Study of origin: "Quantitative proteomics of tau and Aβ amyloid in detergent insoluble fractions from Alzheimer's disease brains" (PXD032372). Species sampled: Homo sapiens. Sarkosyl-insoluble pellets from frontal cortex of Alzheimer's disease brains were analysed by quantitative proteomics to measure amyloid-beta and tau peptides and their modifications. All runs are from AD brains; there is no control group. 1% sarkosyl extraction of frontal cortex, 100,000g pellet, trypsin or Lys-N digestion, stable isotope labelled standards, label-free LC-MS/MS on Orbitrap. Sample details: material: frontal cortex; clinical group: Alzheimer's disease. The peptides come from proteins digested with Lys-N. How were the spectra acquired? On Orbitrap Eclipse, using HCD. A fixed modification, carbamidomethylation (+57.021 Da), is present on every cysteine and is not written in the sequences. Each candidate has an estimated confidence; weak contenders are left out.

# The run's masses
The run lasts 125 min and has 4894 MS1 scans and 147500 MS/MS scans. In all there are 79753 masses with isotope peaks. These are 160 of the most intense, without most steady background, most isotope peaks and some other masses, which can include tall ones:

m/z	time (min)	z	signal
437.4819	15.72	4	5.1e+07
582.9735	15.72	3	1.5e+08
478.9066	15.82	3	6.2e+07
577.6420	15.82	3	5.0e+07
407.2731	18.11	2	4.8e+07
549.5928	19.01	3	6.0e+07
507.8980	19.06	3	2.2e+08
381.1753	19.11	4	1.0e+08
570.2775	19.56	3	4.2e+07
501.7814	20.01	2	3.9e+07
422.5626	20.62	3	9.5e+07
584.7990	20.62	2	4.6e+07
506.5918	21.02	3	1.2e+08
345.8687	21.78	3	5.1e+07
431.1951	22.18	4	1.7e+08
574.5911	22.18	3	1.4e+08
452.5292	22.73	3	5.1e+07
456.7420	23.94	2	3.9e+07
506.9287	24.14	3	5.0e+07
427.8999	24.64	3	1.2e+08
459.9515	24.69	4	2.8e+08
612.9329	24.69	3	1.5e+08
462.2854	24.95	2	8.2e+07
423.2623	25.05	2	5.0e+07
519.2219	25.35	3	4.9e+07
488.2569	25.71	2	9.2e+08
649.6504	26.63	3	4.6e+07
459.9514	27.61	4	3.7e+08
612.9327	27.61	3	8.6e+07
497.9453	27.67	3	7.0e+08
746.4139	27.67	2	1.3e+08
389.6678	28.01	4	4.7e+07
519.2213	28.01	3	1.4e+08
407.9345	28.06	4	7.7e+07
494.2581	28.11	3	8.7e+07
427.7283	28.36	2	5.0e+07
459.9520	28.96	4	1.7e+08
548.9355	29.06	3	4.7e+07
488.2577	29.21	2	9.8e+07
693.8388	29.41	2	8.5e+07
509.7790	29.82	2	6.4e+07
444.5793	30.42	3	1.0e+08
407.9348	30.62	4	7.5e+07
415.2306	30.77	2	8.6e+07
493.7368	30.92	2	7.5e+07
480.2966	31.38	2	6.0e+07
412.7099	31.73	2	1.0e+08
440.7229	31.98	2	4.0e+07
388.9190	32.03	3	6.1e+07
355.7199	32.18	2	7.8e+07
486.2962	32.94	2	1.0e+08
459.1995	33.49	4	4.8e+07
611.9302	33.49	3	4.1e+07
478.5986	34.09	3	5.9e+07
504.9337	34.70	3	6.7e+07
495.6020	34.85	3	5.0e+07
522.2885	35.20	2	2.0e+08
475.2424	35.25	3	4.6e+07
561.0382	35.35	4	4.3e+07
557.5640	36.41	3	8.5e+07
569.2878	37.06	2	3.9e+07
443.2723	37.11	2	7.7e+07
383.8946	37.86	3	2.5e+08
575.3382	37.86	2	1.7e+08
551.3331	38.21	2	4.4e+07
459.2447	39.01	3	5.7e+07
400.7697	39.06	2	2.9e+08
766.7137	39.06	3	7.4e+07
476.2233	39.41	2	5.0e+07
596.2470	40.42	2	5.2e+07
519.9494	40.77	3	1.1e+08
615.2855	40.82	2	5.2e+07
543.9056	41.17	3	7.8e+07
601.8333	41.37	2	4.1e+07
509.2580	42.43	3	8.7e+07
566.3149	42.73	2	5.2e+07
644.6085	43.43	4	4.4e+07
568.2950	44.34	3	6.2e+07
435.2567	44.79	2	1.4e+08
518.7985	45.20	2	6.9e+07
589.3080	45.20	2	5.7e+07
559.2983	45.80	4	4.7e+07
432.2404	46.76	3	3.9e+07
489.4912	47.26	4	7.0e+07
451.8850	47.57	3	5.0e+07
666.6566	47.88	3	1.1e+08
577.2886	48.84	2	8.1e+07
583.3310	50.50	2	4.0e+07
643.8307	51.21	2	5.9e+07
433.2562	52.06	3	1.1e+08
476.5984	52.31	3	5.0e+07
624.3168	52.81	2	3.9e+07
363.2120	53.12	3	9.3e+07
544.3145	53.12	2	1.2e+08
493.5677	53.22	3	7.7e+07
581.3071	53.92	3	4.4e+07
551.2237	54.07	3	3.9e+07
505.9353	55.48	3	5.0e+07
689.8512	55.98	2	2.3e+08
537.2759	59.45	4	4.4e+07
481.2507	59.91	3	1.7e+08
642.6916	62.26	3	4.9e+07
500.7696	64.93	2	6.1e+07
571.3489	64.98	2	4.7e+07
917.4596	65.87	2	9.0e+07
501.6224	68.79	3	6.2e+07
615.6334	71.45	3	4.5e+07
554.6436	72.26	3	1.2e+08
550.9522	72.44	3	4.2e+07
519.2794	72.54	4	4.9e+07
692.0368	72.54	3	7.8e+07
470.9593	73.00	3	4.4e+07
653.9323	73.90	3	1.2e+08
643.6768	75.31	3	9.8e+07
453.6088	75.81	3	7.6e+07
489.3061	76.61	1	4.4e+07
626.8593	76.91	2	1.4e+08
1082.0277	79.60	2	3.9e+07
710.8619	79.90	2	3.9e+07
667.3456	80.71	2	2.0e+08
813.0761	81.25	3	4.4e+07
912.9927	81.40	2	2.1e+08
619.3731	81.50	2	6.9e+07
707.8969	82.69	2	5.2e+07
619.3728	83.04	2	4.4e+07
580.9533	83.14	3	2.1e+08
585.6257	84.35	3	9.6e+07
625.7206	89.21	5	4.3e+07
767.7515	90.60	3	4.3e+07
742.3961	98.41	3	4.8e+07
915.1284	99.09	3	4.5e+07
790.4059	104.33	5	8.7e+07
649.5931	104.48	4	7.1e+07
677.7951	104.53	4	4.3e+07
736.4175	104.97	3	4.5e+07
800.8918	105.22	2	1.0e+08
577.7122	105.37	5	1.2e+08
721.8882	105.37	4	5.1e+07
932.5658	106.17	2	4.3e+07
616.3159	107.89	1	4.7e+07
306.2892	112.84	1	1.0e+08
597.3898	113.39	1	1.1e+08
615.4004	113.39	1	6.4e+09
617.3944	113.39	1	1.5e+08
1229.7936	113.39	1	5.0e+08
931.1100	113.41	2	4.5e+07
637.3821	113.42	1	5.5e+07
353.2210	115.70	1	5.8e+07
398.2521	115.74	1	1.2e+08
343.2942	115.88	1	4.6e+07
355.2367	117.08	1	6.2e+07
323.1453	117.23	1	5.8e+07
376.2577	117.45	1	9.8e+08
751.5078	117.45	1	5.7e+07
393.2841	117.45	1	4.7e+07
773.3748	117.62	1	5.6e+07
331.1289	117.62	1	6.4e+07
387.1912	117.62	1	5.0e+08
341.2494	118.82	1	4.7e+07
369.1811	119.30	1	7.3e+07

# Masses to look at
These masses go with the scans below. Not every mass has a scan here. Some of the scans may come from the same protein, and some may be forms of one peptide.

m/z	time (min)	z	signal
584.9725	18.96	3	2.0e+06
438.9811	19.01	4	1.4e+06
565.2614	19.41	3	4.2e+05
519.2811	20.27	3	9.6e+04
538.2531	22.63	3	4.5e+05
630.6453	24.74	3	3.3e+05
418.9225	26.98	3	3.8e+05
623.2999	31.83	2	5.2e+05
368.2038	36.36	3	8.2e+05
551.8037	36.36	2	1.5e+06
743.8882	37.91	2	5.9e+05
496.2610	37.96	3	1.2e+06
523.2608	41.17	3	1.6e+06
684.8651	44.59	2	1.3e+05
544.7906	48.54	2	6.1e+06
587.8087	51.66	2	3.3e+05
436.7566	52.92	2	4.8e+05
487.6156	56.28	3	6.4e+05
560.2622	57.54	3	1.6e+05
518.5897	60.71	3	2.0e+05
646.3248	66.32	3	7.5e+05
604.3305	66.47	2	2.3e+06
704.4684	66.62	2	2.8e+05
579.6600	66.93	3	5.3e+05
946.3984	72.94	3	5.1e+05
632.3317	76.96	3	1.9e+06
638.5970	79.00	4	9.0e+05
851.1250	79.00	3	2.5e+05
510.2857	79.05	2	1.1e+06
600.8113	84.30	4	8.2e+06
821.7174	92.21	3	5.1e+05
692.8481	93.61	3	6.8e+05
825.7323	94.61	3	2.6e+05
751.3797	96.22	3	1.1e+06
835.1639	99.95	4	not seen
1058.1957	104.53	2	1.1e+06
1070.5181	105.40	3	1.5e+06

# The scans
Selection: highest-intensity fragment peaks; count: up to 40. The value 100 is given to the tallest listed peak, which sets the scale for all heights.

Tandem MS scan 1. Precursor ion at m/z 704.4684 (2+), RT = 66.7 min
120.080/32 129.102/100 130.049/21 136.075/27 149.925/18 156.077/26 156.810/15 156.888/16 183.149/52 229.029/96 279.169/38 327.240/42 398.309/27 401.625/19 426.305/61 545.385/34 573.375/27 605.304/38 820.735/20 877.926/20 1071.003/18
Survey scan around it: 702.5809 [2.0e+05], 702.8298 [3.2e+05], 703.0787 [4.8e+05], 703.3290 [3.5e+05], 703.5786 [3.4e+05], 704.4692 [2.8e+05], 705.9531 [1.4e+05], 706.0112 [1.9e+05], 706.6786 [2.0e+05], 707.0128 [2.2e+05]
Peptide: not identified

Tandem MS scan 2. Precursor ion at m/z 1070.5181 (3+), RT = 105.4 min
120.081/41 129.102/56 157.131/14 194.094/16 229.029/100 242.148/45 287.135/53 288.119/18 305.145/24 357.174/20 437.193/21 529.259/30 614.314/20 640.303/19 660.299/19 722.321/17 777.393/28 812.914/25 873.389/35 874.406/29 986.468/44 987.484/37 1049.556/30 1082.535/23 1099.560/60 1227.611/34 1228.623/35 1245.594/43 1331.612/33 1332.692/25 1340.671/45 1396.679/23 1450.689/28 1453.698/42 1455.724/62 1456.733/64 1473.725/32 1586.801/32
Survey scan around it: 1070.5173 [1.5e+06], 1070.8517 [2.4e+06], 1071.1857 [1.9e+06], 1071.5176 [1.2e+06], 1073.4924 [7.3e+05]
Peptide: KDDVAQTDLLQIDPNFGSKEDFDSLLQSA, fairly confident
Peak labels: Imm-F 120.081; int LQ 242.148; y3-H2O 287.135; y3-NH3 288.119; y3 305.145; int QID 357.174; b8^2+ 437.193; b5 529.259; b11^2+ 614.314; b6-NH3 640.303; b8 873.389; b9 986.468; b10-NH3 1082.535; b10 1099.560; b11 1227.611; b11 isotope 1228.623; b24-NH3^2+ 1331.612; y13 1396.679; b13 1455.724; b13 isotope 1456.733

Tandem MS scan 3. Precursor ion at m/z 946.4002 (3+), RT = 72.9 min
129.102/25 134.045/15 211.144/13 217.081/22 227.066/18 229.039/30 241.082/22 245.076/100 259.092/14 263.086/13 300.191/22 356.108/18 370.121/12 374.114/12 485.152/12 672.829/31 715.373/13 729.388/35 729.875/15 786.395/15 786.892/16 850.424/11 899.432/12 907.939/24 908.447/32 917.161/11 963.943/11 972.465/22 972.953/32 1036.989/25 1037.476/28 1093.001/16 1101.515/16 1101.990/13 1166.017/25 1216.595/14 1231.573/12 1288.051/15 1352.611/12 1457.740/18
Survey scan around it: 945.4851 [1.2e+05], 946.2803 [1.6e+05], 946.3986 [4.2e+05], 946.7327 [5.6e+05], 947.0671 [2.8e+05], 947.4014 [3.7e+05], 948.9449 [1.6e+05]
Peptide: KESYELRYFQINQDEEEEEDED, confident
Peak labels: y1 134.045; int ES 217.081; int EE-H2O 241.082; y2-H2O 245.076; int EE 259.092; y2 263.086; b10^2+ 672.829; b11^2+ 729.388; b12^2+ 786.395; b12^2+ isotope 786.892; b13^2+ 850.424; b14-NH3^2+ 899.432; b14^2+ 907.939; b14^2+ isotope 908.447; b15-NH3^2+ 963.943; b15^2+ 972.465; b16^2+ 1036.989; b17-NH3^2+ 1093.001; b17^2+ 1101.515; b18^2+ 1166.017; b9 1216.595; b20^2+ 1288.051; b11 1457.740

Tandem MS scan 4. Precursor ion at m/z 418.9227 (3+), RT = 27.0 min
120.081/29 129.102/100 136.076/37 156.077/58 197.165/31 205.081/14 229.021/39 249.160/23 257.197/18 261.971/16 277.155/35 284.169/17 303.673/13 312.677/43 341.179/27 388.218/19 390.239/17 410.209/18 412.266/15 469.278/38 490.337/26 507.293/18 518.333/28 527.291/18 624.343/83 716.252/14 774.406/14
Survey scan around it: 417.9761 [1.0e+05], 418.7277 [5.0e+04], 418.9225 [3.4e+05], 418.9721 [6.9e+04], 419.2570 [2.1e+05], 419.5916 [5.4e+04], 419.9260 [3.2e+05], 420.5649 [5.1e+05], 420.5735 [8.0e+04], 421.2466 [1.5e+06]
Peptide: KIYLLPDKKH, confident
Peak labels: Imm-Y 136.076; y1 156.077; int IY-CO 249.160; int KK 257.197; int IY 277.155; y2 284.169; y5-H2O^2+ 303.673; y5^2+ 312.677; int PDK 341.179; b3-NH3 388.218; int IYL 390.239; y3 412.266; int PDKK 469.278; a4 490.337; y8^2+ 507.293; b4 518.333; y4 527.291; y5 624.343

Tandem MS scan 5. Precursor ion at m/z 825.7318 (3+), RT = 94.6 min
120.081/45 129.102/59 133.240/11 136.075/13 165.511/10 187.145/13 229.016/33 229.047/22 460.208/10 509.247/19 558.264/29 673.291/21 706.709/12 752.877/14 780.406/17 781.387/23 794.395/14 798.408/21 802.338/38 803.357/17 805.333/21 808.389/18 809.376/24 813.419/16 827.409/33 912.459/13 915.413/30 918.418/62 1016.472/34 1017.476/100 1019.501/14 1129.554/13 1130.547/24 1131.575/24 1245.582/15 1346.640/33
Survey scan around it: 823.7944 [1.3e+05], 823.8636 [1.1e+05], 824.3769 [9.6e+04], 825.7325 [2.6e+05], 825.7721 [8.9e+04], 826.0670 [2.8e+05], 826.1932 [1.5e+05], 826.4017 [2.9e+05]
Peptide: KGGSDSDASLVITDLTLEDYGRY, fairly confident
Peak labels: Imm-Y 136.075; b11^2+ 509.247; y4 558.264; y5 673.291; y6 802.338; b9 805.333; y14-NH3^2+ 827.409; y7 915.413; b10 918.418; y8 1016.472; b11 1017.476; y9 1129.554; b12 1130.547; b14 1346.640

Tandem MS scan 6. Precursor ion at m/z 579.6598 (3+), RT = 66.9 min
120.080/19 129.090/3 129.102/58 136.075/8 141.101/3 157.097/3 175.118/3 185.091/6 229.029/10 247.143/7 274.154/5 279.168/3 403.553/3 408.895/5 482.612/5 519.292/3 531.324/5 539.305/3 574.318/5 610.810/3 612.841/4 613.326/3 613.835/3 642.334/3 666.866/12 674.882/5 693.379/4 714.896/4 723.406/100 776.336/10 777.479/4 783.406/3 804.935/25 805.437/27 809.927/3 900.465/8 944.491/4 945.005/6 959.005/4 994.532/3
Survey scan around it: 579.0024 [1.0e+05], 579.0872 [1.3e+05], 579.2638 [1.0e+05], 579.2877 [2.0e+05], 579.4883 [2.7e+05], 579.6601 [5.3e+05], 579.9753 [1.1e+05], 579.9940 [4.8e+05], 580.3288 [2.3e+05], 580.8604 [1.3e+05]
Peptide: KYPSLELERRGYLL, fairly confident
Peak labels: Imm-Y 136.075; b2-H2O 274.154; y12^3+ 482.612; y11^2+ 674.882; y12-NH3^2+ 714.896; y12^2+ 723.406; y6 777.479; y13^2+ 804.935; y13^2+ isotope 805.437

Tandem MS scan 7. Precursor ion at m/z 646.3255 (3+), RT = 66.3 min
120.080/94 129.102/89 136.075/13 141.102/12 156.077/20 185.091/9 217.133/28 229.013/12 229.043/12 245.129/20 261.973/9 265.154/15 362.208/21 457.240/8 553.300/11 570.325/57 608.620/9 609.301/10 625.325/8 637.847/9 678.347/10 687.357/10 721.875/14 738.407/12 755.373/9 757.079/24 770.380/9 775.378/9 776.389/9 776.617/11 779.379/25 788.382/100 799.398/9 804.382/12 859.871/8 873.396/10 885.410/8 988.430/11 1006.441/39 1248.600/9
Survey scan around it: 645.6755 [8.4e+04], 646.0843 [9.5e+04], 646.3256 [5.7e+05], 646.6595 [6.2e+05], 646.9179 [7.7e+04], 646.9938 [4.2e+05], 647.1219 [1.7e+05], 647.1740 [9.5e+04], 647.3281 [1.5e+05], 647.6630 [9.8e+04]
Peptide: KAQELPAKDFSGTSDPFV, fairly confident
Peak labels: Imm-F 120.080; int PF-CO 217.133; int PF 245.129; y2 265.154; y3 362.208; b4 457.240; b5-NH3 553.300; b5 570.325; b13-H2O^2+ 678.347; b13^2+ 687.357; b14-H2O^2+ 721.875; b7 738.407; b15-H2O^2+ 779.379; b15^2+ 788.382

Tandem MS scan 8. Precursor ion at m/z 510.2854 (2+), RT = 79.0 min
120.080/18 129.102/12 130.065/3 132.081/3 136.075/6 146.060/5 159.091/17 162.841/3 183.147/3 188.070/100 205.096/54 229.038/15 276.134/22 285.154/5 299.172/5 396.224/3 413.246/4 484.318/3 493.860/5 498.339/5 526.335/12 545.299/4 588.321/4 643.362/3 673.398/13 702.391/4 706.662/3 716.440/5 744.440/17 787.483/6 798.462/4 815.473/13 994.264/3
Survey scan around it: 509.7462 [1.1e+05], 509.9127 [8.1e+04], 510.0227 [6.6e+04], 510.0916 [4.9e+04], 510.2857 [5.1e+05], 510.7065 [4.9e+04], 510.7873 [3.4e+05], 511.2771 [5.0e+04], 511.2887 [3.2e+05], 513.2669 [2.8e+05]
Peptide: KVGQIFAAW, fairly confident
Peak labels: Imm-F 120.080; Imm-W 159.091; y1 205.096; y2 276.134; int VGQ 285.154; int GQI 299.172; b4-NH3 396.224; b4 413.246; a5 498.339; b5 526.335; b6 673.398; a7 716.440; b7 744.440; a8 787.483; b8-NH3 798.462; b8 815.473

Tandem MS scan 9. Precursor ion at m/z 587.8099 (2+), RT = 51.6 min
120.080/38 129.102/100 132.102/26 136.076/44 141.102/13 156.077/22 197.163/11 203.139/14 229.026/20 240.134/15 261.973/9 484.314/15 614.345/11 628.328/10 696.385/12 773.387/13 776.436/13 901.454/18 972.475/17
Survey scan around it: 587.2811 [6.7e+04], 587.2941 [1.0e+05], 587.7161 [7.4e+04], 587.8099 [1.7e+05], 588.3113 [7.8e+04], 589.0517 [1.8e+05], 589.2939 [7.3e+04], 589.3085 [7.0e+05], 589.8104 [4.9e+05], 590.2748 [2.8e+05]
Peptide: KEIICEQAAI, confident
Peak labels: y1 132.102; y2 203.139; b2-H2O 240.134; b4 484.314; b6 773.387; b8 972.475

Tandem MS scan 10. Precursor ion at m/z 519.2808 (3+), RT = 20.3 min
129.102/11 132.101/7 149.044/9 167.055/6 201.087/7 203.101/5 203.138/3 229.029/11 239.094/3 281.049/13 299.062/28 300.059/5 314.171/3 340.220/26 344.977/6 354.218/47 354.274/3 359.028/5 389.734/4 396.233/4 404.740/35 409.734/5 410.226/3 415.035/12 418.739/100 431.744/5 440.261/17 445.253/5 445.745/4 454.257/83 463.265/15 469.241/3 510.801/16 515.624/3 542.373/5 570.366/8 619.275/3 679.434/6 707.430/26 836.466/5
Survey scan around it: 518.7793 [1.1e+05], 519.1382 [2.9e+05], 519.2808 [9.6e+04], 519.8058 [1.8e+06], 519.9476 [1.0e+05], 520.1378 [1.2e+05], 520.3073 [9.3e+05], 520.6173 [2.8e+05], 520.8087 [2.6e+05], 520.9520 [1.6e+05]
Peptide: unassigned

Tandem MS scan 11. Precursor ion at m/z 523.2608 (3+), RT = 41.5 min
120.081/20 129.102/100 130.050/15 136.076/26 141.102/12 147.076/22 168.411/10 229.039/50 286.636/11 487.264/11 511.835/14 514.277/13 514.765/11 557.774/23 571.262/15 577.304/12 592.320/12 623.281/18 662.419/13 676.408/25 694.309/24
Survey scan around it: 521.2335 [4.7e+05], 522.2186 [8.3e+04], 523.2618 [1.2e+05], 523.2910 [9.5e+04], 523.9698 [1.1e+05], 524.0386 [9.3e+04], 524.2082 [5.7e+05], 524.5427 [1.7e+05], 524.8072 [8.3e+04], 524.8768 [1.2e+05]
Peptide: no confident match

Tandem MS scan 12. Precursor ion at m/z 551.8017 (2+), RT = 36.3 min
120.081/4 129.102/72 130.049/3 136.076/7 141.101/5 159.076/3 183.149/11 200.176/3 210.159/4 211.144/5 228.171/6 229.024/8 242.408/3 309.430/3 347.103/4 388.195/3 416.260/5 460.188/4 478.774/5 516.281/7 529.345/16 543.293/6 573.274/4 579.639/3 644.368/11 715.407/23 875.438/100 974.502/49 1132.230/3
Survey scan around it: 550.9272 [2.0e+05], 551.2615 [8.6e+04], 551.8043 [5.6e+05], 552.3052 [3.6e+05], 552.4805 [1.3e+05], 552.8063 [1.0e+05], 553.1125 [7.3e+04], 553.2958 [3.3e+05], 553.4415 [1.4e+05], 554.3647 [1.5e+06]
Peptide: KVCADLIRGA, confident
Peak labels: a2 200.176; b2-H2O 210.159; b2-NH3 211.144; b2 228.171; int CAD 347.103; b3 388.195; y4 416.260; int CADL 460.188; b8^2+ 478.774; y5 529.345; parent-NH3^2+ 543.293; y6 644.368; y7 715.407; y8 875.438; y9 974.502

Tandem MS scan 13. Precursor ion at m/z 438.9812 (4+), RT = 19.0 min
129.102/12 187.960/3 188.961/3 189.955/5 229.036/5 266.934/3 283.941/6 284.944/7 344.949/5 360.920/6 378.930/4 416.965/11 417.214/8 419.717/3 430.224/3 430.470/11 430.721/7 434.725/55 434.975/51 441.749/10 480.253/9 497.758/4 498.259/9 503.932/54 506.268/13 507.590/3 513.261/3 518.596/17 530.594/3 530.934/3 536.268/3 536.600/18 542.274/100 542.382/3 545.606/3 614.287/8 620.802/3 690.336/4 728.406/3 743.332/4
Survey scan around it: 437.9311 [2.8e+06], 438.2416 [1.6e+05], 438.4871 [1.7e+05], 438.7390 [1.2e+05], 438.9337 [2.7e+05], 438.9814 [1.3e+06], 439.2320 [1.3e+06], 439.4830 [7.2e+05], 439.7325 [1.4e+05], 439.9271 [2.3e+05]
Peptide: KDLRNDEHTRRELA, fairly confident
Peak labels: parent-NH3^4+ 434.725; parent-NH3^4+ isotope 434.975; y7^2+ 441.749; y8-NH3^2+ 497.758; y12^3+ 503.932; y8^2+ 506.268; y13^3+ 542.274; y10^2+ 620.802; y11-NH3^2+ 690.336; y6-NH3 728.406

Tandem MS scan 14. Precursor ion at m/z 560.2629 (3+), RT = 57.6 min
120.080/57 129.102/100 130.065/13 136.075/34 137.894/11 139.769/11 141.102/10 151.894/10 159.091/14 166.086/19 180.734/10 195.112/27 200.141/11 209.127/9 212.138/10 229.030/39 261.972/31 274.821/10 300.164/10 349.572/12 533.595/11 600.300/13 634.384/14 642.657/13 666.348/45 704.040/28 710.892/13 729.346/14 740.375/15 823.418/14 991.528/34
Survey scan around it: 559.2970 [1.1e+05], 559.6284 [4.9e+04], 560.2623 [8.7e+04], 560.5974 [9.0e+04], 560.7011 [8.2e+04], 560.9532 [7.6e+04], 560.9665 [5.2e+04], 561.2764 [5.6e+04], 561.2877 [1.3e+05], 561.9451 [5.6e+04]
Peptide: unidentified

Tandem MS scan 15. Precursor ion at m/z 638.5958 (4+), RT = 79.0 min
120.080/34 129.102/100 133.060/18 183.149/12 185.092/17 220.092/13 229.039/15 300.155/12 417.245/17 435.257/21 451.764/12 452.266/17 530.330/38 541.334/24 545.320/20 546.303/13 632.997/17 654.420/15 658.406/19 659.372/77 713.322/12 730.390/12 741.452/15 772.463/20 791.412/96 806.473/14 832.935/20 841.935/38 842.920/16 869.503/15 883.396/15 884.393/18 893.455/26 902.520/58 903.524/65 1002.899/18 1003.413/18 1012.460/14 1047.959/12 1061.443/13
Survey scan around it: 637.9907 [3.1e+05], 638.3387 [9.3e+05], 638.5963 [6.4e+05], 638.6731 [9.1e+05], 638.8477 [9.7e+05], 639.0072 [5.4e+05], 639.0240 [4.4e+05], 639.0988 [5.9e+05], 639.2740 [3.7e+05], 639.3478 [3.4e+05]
Peptide: KADLLLSTQPGREEGSPLELERL, fairly confident
Peak labels: int ADL 300.155; y3 417.245; y7^2+ 435.257; y4 530.330; b5 541.334; b6 654.420; y5 659.372; b7 741.452; y6 772.463; y14^2+ 791.412; b16-H2O^2+ 832.935; b16^2+ 841.935; y7 869.503
Further peaks fit a co-eluting peptide: KSNYNFEKPFLWLAR (3+, m/z 638.34): y4 545.320; y5 658.406; b7 883.396; y7 902.520

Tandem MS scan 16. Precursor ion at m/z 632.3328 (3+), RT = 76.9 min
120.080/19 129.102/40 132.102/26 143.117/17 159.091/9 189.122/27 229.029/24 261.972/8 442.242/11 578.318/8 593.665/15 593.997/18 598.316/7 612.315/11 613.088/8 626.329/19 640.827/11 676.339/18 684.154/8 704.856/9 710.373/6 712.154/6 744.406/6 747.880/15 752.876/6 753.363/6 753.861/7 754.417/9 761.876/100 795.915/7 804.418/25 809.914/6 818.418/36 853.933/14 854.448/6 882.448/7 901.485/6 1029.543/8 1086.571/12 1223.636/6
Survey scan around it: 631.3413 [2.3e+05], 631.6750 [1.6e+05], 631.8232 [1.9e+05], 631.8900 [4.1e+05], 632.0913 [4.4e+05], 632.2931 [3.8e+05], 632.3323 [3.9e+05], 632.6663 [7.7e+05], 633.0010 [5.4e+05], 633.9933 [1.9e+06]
Peptide: RIGDLQAFQGHGAGNLAGL, confident
Peak labels: Imm-F 120.080; y1 132.102; y2 189.122; b4 442.242; y7-NH3 598.316; b11^2+ 612.315; parent-H2O^3+ 626.329; b12^2+ 640.827; b13^2+ 676.339; b14^2+ 704.856; b15-H2O^2+ 752.876; b15-NH3^2+ 753.363; b15-NH3^2+ isotope 753.861; b7 754.417; b15^2+ 761.876; b16^2+ 818.418; b17^2+ 853.933; b18^2+ 882.448; b8 901.485; b9 1029.543; b10 1086.571

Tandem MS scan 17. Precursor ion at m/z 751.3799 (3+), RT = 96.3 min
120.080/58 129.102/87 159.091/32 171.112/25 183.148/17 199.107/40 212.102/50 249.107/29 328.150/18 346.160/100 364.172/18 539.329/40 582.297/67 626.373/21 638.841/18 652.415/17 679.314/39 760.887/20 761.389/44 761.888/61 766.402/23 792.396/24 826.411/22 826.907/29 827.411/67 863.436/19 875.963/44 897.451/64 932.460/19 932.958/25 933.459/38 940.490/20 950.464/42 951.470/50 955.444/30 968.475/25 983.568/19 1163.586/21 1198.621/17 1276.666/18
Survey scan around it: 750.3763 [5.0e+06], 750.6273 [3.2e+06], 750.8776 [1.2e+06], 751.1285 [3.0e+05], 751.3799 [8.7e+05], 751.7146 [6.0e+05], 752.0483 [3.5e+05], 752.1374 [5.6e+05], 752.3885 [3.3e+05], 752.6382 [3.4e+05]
Peptide: KRNLNPIFNESFAFDIPTE, fairly confident
Peak labels: Imm-F 120.080; y2 249.107; y3-H2O 328.150; y3 346.160; b5 626.373; b13^2+ 766.402; b15^2+ 897.451; b8 983.568
Further peaks fit a co-eluting peptide: KVADALTNAVAHVDDMPNALSALSDLHAH (4+, m/z 749.88): y3 364.172; y6 679.314; y7 792.396; y8 863.436; y9 950.464

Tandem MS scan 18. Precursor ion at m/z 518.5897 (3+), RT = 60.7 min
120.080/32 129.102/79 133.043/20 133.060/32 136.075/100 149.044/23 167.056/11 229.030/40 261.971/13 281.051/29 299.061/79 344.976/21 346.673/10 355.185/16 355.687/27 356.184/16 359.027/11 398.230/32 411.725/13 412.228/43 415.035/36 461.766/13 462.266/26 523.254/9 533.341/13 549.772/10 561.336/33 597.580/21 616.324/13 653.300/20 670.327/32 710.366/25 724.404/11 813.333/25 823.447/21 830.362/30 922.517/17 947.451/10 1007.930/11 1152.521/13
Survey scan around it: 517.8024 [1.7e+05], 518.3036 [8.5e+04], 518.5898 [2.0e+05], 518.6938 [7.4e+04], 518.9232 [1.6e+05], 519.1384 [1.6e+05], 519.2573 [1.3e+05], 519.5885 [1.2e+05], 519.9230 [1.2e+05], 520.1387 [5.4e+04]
Peptide: KLYGVYCFRAYN, confident
Peak labels: Imm-F 120.080; Imm-C(cam) 133.043; y1 133.060; Imm-Y 136.075; b4 462.266; y4 523.254; a5 533.341; b5 561.336; y5-NH3 653.300; y5 670.327; b6 724.404; y6-NH3 813.333; y6 830.362

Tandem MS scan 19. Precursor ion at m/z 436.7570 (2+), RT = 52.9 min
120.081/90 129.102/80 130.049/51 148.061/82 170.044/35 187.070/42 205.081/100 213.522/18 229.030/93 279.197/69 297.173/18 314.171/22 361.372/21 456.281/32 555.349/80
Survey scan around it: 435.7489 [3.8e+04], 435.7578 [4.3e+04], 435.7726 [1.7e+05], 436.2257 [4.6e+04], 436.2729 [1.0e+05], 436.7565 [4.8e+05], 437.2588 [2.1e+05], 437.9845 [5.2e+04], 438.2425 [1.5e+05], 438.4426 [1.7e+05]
Peptide: KIVDVIGE, fairly confident
Peak labels: y1-H2O 130.049; y1 148.061; y2-H2O 187.070; y2 205.081; int VDV 314.171; b4 456.281; b5 555.349

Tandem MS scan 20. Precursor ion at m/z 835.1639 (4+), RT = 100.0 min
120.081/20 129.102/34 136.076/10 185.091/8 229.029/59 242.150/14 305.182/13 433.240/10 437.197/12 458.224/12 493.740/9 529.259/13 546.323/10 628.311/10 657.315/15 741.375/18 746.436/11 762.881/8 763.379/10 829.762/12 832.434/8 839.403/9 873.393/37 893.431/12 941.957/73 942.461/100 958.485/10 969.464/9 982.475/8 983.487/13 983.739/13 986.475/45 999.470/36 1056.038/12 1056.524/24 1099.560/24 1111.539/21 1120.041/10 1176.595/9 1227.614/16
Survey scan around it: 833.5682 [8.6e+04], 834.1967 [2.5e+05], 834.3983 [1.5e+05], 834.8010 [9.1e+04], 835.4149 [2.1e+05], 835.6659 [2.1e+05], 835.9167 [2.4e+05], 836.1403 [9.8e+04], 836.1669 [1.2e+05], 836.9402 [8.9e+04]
Against scan 2, this peptide measures about 128.09 Da heavier. The peaks in common include scan 2's b5, b8, b8^2+, b9, b10 and b11. Moved by the same mass: scan 2's y3 to 433.240 (y4 here).
Peptide: KDDVAQTDLLQIDPNFGSKEDFDSLLQSAK, confident
Peak labels: Imm-F 120.081; y1-H2O 129.102; int LQ 242.150; y3 305.182; y4 433.240; b8^2+ 437.197; b4 458.224; b9^2+ 493.740; b5 529.259; y5 546.323; y17^3+ 628.311; b6 657.315; y7 746.436; y14^2+ 762.881; y14^2+ isotope 763.379; b8 873.393; y16^2+ 893.431; y17^2+ 941.957; y17^2+ isotope 942.461; a9 958.485; b9-NH3 969.464; b9 986.475; y18^2+ 999.470; b10 1099.560; y20-NH3^2+ 1111.539; y20^2+ 1120.041; y21^2+ 1176.595; b11 1227.614

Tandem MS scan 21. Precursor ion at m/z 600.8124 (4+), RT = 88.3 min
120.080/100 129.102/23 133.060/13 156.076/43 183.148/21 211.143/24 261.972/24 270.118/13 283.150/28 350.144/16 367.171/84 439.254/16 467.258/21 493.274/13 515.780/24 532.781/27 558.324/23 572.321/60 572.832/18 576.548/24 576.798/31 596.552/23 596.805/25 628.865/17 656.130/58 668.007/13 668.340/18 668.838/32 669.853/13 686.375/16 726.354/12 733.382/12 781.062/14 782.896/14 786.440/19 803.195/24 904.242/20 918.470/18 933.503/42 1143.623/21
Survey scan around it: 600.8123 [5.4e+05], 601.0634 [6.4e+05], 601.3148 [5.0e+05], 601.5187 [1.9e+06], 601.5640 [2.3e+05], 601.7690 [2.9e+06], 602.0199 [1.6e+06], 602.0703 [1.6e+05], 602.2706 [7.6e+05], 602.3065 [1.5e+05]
Peptide: none found

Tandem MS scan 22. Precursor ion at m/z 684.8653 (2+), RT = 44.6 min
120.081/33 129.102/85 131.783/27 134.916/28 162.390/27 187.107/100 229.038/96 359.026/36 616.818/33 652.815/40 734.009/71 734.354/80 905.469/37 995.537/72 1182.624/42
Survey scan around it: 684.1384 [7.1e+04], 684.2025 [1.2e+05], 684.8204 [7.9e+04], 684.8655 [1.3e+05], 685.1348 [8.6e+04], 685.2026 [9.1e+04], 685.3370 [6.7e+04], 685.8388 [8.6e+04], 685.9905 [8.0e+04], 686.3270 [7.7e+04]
Peptide: KIEHLNATFQPA, tentative
Peak labels: Imm-F 120.081; y2 187.107; b10 1182.624

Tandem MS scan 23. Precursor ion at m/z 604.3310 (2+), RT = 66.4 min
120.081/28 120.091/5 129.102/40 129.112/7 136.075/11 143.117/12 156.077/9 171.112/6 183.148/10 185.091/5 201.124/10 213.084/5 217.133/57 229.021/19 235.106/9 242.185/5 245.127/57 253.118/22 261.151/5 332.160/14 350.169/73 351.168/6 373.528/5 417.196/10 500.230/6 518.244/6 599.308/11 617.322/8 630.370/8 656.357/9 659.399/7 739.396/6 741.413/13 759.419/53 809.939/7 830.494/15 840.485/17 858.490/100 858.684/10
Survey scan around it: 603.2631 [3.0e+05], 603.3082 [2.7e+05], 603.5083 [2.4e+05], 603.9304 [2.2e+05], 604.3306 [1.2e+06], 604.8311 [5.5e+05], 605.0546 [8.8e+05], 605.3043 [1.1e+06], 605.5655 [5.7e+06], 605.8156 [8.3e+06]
Peptide: KITVTSEVPFS, confident
Peak labels: Imm-F 120.081; int TV 201.124; int PF-CO 217.133; y2-H2O 235.106; b2 242.185; int PF 245.127; y2 253.118; y3-H2O 332.160; y3 350.169; int VTSE 417.196; b7-H2O 741.413; b7 759.419; a8 830.494; b8-H2O 840.485; b8 858.490

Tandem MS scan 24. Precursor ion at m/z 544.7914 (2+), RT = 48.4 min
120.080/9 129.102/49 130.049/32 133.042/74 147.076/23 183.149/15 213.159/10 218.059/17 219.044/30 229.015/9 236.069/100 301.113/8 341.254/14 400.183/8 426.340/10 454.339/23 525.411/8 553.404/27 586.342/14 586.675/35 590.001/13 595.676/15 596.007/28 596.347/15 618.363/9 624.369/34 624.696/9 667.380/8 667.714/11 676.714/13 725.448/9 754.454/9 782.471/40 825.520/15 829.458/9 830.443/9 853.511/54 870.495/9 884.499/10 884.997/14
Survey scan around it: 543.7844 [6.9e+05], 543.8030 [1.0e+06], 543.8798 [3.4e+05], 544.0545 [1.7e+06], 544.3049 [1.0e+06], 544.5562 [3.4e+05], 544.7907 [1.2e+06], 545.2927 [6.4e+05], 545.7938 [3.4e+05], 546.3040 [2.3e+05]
Peptide: KLVIVGDGACG, confident
Peak labels: Imm-C(cam) 133.042; y2-H2O 218.059; y2 236.069; int GDGA 301.113; b3 341.254; a4 426.340; b4 454.339; a5 525.411; b5 553.404; b7 725.448; b8 782.471; a9 825.520; b9 853.511

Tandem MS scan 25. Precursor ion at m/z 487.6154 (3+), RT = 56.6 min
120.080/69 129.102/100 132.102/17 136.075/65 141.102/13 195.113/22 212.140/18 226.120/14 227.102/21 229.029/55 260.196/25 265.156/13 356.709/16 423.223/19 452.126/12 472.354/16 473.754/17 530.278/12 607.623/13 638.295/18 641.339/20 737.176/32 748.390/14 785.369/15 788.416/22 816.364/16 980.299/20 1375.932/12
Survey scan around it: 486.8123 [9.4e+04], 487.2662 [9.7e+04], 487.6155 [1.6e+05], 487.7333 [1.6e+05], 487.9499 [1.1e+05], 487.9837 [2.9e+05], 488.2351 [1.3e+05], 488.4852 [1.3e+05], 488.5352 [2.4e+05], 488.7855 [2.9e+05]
Peptide: no confident match

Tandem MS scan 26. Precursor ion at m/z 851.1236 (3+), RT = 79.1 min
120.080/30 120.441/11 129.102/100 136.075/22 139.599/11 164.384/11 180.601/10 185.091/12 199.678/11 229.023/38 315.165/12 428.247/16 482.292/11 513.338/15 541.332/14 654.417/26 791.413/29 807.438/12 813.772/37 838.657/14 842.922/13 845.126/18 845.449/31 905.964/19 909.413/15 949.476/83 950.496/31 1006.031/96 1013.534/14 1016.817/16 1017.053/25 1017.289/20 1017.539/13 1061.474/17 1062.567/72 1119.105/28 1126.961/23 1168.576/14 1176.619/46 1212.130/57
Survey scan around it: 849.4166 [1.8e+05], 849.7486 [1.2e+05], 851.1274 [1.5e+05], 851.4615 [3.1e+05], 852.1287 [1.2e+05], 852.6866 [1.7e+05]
The same neutral mass as scan 15, at another charge and at about the same time. The peaks in common include that scan's b5, b6 and y14^2+.
Peptide: KADLLLSTQPGREEGSPLELERL, fairly confident
Peak labels: int SP 185.091; b3 315.165; b4 428.247; a5 513.338; b5 541.332; b6 654.417; y14^2+ 791.413; parent-H2O^3+ 845.126; parent-NH3^3+ 845.449; y16^2+ 905.964; y17^2+ 949.476; y18^2+ 1006.031; y19^2+ 1062.567; y20^2+ 1119.105; y21^2+ 1176.619; y22^2+ 1212.130

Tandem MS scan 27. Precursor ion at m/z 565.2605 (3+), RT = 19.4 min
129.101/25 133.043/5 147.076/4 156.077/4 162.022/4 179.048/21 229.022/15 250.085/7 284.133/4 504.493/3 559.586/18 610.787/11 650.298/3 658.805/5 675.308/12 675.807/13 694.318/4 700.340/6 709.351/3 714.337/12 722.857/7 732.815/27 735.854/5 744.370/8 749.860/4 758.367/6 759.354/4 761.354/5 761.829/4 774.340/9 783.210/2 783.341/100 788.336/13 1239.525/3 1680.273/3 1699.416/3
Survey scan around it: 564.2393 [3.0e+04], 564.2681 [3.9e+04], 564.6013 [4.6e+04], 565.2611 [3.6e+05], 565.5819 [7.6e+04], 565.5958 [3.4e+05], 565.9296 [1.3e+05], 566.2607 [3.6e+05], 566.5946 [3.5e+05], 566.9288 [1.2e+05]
Peptide: KTDEQRCRLQEAC, confident
Peak labels: Imm-C(cam) 133.043; y1 179.048; y2 250.085; parent-NH3^3+ 559.586; y9^2+ 610.787; y10^2+ 675.308; y10^2+ isotope 675.807; b11-NH3^2+ 714.337; b11^2+ 722.857; y11^2+ 732.815; b12-NH3^2+ 749.860; b6 758.367; y6-NH3 759.354; y12-H2O^2+ 774.340; y12^2+ 783.341

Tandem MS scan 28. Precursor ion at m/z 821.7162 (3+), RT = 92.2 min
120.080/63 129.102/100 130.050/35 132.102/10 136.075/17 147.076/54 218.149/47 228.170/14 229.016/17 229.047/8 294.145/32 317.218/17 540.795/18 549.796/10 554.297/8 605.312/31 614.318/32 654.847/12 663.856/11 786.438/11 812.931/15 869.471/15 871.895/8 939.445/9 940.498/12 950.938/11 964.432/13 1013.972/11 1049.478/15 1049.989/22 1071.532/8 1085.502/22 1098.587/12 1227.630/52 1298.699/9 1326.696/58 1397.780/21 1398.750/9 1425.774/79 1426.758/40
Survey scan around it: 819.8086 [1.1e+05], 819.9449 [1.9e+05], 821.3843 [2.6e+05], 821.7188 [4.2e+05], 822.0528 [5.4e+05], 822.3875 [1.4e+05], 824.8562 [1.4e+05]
Peptide: KFLFACETESDQREWVAAFQ as its M+1 isotope, fairly confident
Peak labels: Imm-F 120.080; y1-NH3 130.050; y1 147.076; y2 294.145; b15^2+ 964.432; b16^2+ 1013.972; b17^2+ 1049.478; y18-NH3^2+ 1085.502

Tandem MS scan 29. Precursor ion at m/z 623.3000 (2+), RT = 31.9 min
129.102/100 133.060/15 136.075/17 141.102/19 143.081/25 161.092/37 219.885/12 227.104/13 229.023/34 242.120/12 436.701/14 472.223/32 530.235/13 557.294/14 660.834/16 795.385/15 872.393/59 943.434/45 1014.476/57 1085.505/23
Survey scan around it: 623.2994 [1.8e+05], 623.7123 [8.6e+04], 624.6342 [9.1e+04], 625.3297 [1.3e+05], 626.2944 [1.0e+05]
Peptide: KVAEDEAEAAAAA, fairly confident
Peak labels: y2-H2O 143.081; y2 161.092; b8^2+ 436.701; b9^2+ 472.223; b8 872.393; b9 943.434; b10 1014.476; b11 1085.505

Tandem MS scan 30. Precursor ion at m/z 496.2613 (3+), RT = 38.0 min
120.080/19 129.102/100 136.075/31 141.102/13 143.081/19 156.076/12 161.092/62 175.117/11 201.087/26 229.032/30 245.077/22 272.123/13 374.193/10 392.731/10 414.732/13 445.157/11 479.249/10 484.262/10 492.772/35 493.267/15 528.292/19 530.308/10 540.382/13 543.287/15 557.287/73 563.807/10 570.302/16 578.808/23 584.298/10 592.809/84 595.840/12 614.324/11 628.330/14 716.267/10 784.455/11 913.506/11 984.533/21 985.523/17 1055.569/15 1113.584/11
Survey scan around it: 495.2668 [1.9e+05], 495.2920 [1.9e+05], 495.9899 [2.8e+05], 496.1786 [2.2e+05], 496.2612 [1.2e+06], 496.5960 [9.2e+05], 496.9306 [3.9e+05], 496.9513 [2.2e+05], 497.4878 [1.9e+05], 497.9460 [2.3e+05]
Relative to scan 29, the neutral mass is about 241.18 Da heavier. Recurring here: scan 29's y2. Moved by the same mass, divided by the ion's charge: scan 29's b8 to 1113.584 (b10 here), b8^2+ to 557.287 (b10^2+ here), b9^2+ to 592.809 (b11^2+ here).
Peptide: KIKVAEDEAEAAAAA, confident
Peak labels: y2-H2O 143.081; y2 161.092; int AE 201.087; int ED 245.077; int AEA 272.123; b7^2+ 392.731; int AEDE 445.157; b9-NH3^2+ 484.262; b9^2+ 492.772; b5 540.382; b10^2+ 557.287; b11-NH3^2+ 584.298; b11^2+ 592.809; b12^2+ 628.330; b7 784.455; b8 913.506; b9 984.533; b10 1113.584

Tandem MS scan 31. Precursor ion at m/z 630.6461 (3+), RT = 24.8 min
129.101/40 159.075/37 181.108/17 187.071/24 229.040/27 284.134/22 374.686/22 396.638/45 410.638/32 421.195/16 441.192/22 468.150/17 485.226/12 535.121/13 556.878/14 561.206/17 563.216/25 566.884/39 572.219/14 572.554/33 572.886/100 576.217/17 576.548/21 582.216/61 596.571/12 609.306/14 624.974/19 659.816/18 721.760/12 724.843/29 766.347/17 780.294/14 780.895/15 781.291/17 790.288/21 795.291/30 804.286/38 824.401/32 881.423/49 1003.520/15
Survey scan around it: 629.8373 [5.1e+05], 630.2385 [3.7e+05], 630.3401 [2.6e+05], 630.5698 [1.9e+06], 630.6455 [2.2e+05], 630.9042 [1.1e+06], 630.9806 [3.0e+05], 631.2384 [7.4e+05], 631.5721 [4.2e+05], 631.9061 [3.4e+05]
Peptide: KNSLETVGTPDSGRGRSE, fairly confident
Peak labels: y7^2+ 374.686; y12^2+ 609.306; parent-NH3^3+ 624.974; y13^2+ 659.816; y15^2+ 780.895; y16^2+ 824.401; y17^2+ 881.423

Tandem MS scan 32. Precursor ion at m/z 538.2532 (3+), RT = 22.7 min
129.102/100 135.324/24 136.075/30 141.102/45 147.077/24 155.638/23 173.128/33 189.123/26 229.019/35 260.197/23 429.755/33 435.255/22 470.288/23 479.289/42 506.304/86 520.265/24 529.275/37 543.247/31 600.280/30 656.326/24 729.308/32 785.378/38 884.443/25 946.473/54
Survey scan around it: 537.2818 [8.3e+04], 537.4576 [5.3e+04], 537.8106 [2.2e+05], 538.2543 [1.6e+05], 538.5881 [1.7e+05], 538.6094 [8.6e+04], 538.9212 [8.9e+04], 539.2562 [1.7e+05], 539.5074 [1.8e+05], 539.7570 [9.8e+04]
Peptide: KDGGNQEVEIARCH, fairly confident
Peak labels: y4 543.247; b6 600.280; y5 656.326; b7 729.308; y6 785.378; y7 884.443

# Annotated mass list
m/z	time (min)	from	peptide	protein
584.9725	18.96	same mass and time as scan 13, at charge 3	KDLRNDEHTRRELA	RHOA
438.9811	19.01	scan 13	KDLRNDEHTRRELA	RHOA
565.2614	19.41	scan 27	KTDEQRCRLQEAC	PRKAR2A
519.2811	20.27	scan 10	unlabelled	-
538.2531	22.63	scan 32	KDGGNQEVEIARCH	PRKAR2A
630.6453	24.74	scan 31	KNSLETVGTPDSGRGRSE	SYT7
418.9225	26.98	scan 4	KIYLLPDKKH	SYT7
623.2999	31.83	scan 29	KVAEDEAEAAAAA	SLC3A2
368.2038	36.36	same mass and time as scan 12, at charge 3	KVCADLIRGA	RPS20
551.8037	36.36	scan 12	KVCADLIRGA	RPS20
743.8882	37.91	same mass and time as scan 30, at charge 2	KIKVAEDEAEAAAAA	SLC3A2
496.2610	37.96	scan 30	KIKVAEDEAEAAAAA	SLC3A2
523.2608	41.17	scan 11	unlabelled	-
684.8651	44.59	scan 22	KIEHLNATFQPA (uncertain)	ADAP1, if the peptide is right
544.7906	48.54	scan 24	KLVIVGDGACG	RHOA (or a close relative)
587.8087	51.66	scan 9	KEIICEQAAI	EXOC4
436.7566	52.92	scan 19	KIVDVIGE	PRKAR2A
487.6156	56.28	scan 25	unlabelled	-
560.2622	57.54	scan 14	unlabelled	-
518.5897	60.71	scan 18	KLYGVYCFRAYN	HAPLN1
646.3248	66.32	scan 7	KAQELPAKDFSGTSDPFV	SYT7
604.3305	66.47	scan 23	KITVTSEVPFS	RPL22
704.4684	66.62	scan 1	unlabelled	-
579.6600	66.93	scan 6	KYPSLELERRGYLL	HP1BP3
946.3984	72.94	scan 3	KESYELRYFQINQDEEEEEDED	RPL22
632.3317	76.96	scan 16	RIGDLQAFQGHGAGNLAGL	SLC3A2
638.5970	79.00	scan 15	KADLLLSTQPGREEGSPLELERL	SLC3A2
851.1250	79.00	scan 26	KADLLLSTQPGREEGSPLELERL	SLC3A2
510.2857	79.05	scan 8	KVGQIFAAW	HAPLN1 (or a close relative)
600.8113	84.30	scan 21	unlabelled	-
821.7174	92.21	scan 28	KFLFACETESDQREWVAAFQ as its M+1 isotope	ADAP1
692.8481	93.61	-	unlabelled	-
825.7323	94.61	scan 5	KGGSDSDASLVITDLTLEDYGRY	HAPLN1
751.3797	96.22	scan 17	KRNLNPIFNESFAFDIPTE	SYT7
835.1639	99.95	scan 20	KDDVAQTDLLQIDPNFGSKEDFDSLLQSAK	SLC3A2
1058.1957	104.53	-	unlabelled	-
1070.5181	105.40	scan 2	KDDVAQTDLLQIDPNFGSKEDFDSLLQSA	SLC3A2

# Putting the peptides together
- Scans 2, 15, 16, 20, 26, 29 and 30: 6 peptides of Amino acid transporter heavy chain SLC3A2 (SLC3A2, P08195). These scans cover residues 145-159, 226-244, 269-298 and 592-614 of its 630 residues.
- Scans 3 and 23: 2 peptides of Large ribosomal subunit protein eL22 (RPL22, P35268). These scans cover residues 69-79 and 107-128 of its 128 residues.
- Scans 4, 7, 17 and 31: 4 peptides of Synaptotagmin-7 (SYT7, O43581). These scans cover residues 50-67, 158-185 and 326-344 of its 403 residues.
- Scans 5, 8 and 18: 3 peptides of Hyaluronan and proteoglycan link protein 1 (HAPLN1, P10915). These scans cover residues 115-137, 288-296 and 343-354 of its 354 residues. 1 of the peptides could also come from a close relative.
- Scans 13 and 24: 2 peptides of Transforming protein RhoA (RHOA, P61586). These scans cover residues 7-17 and 119-132 of its 193 residues. 1 of the peptides could also come from a close relative.
- Scans 19, 27 and 32: 3 peptides of cAMP-dependent protein kinase type II-alpha regulatory subunit (PRKAR2A, P13861). These scans cover residues 122-134, 272-279 and 318-331 of its 404 residues.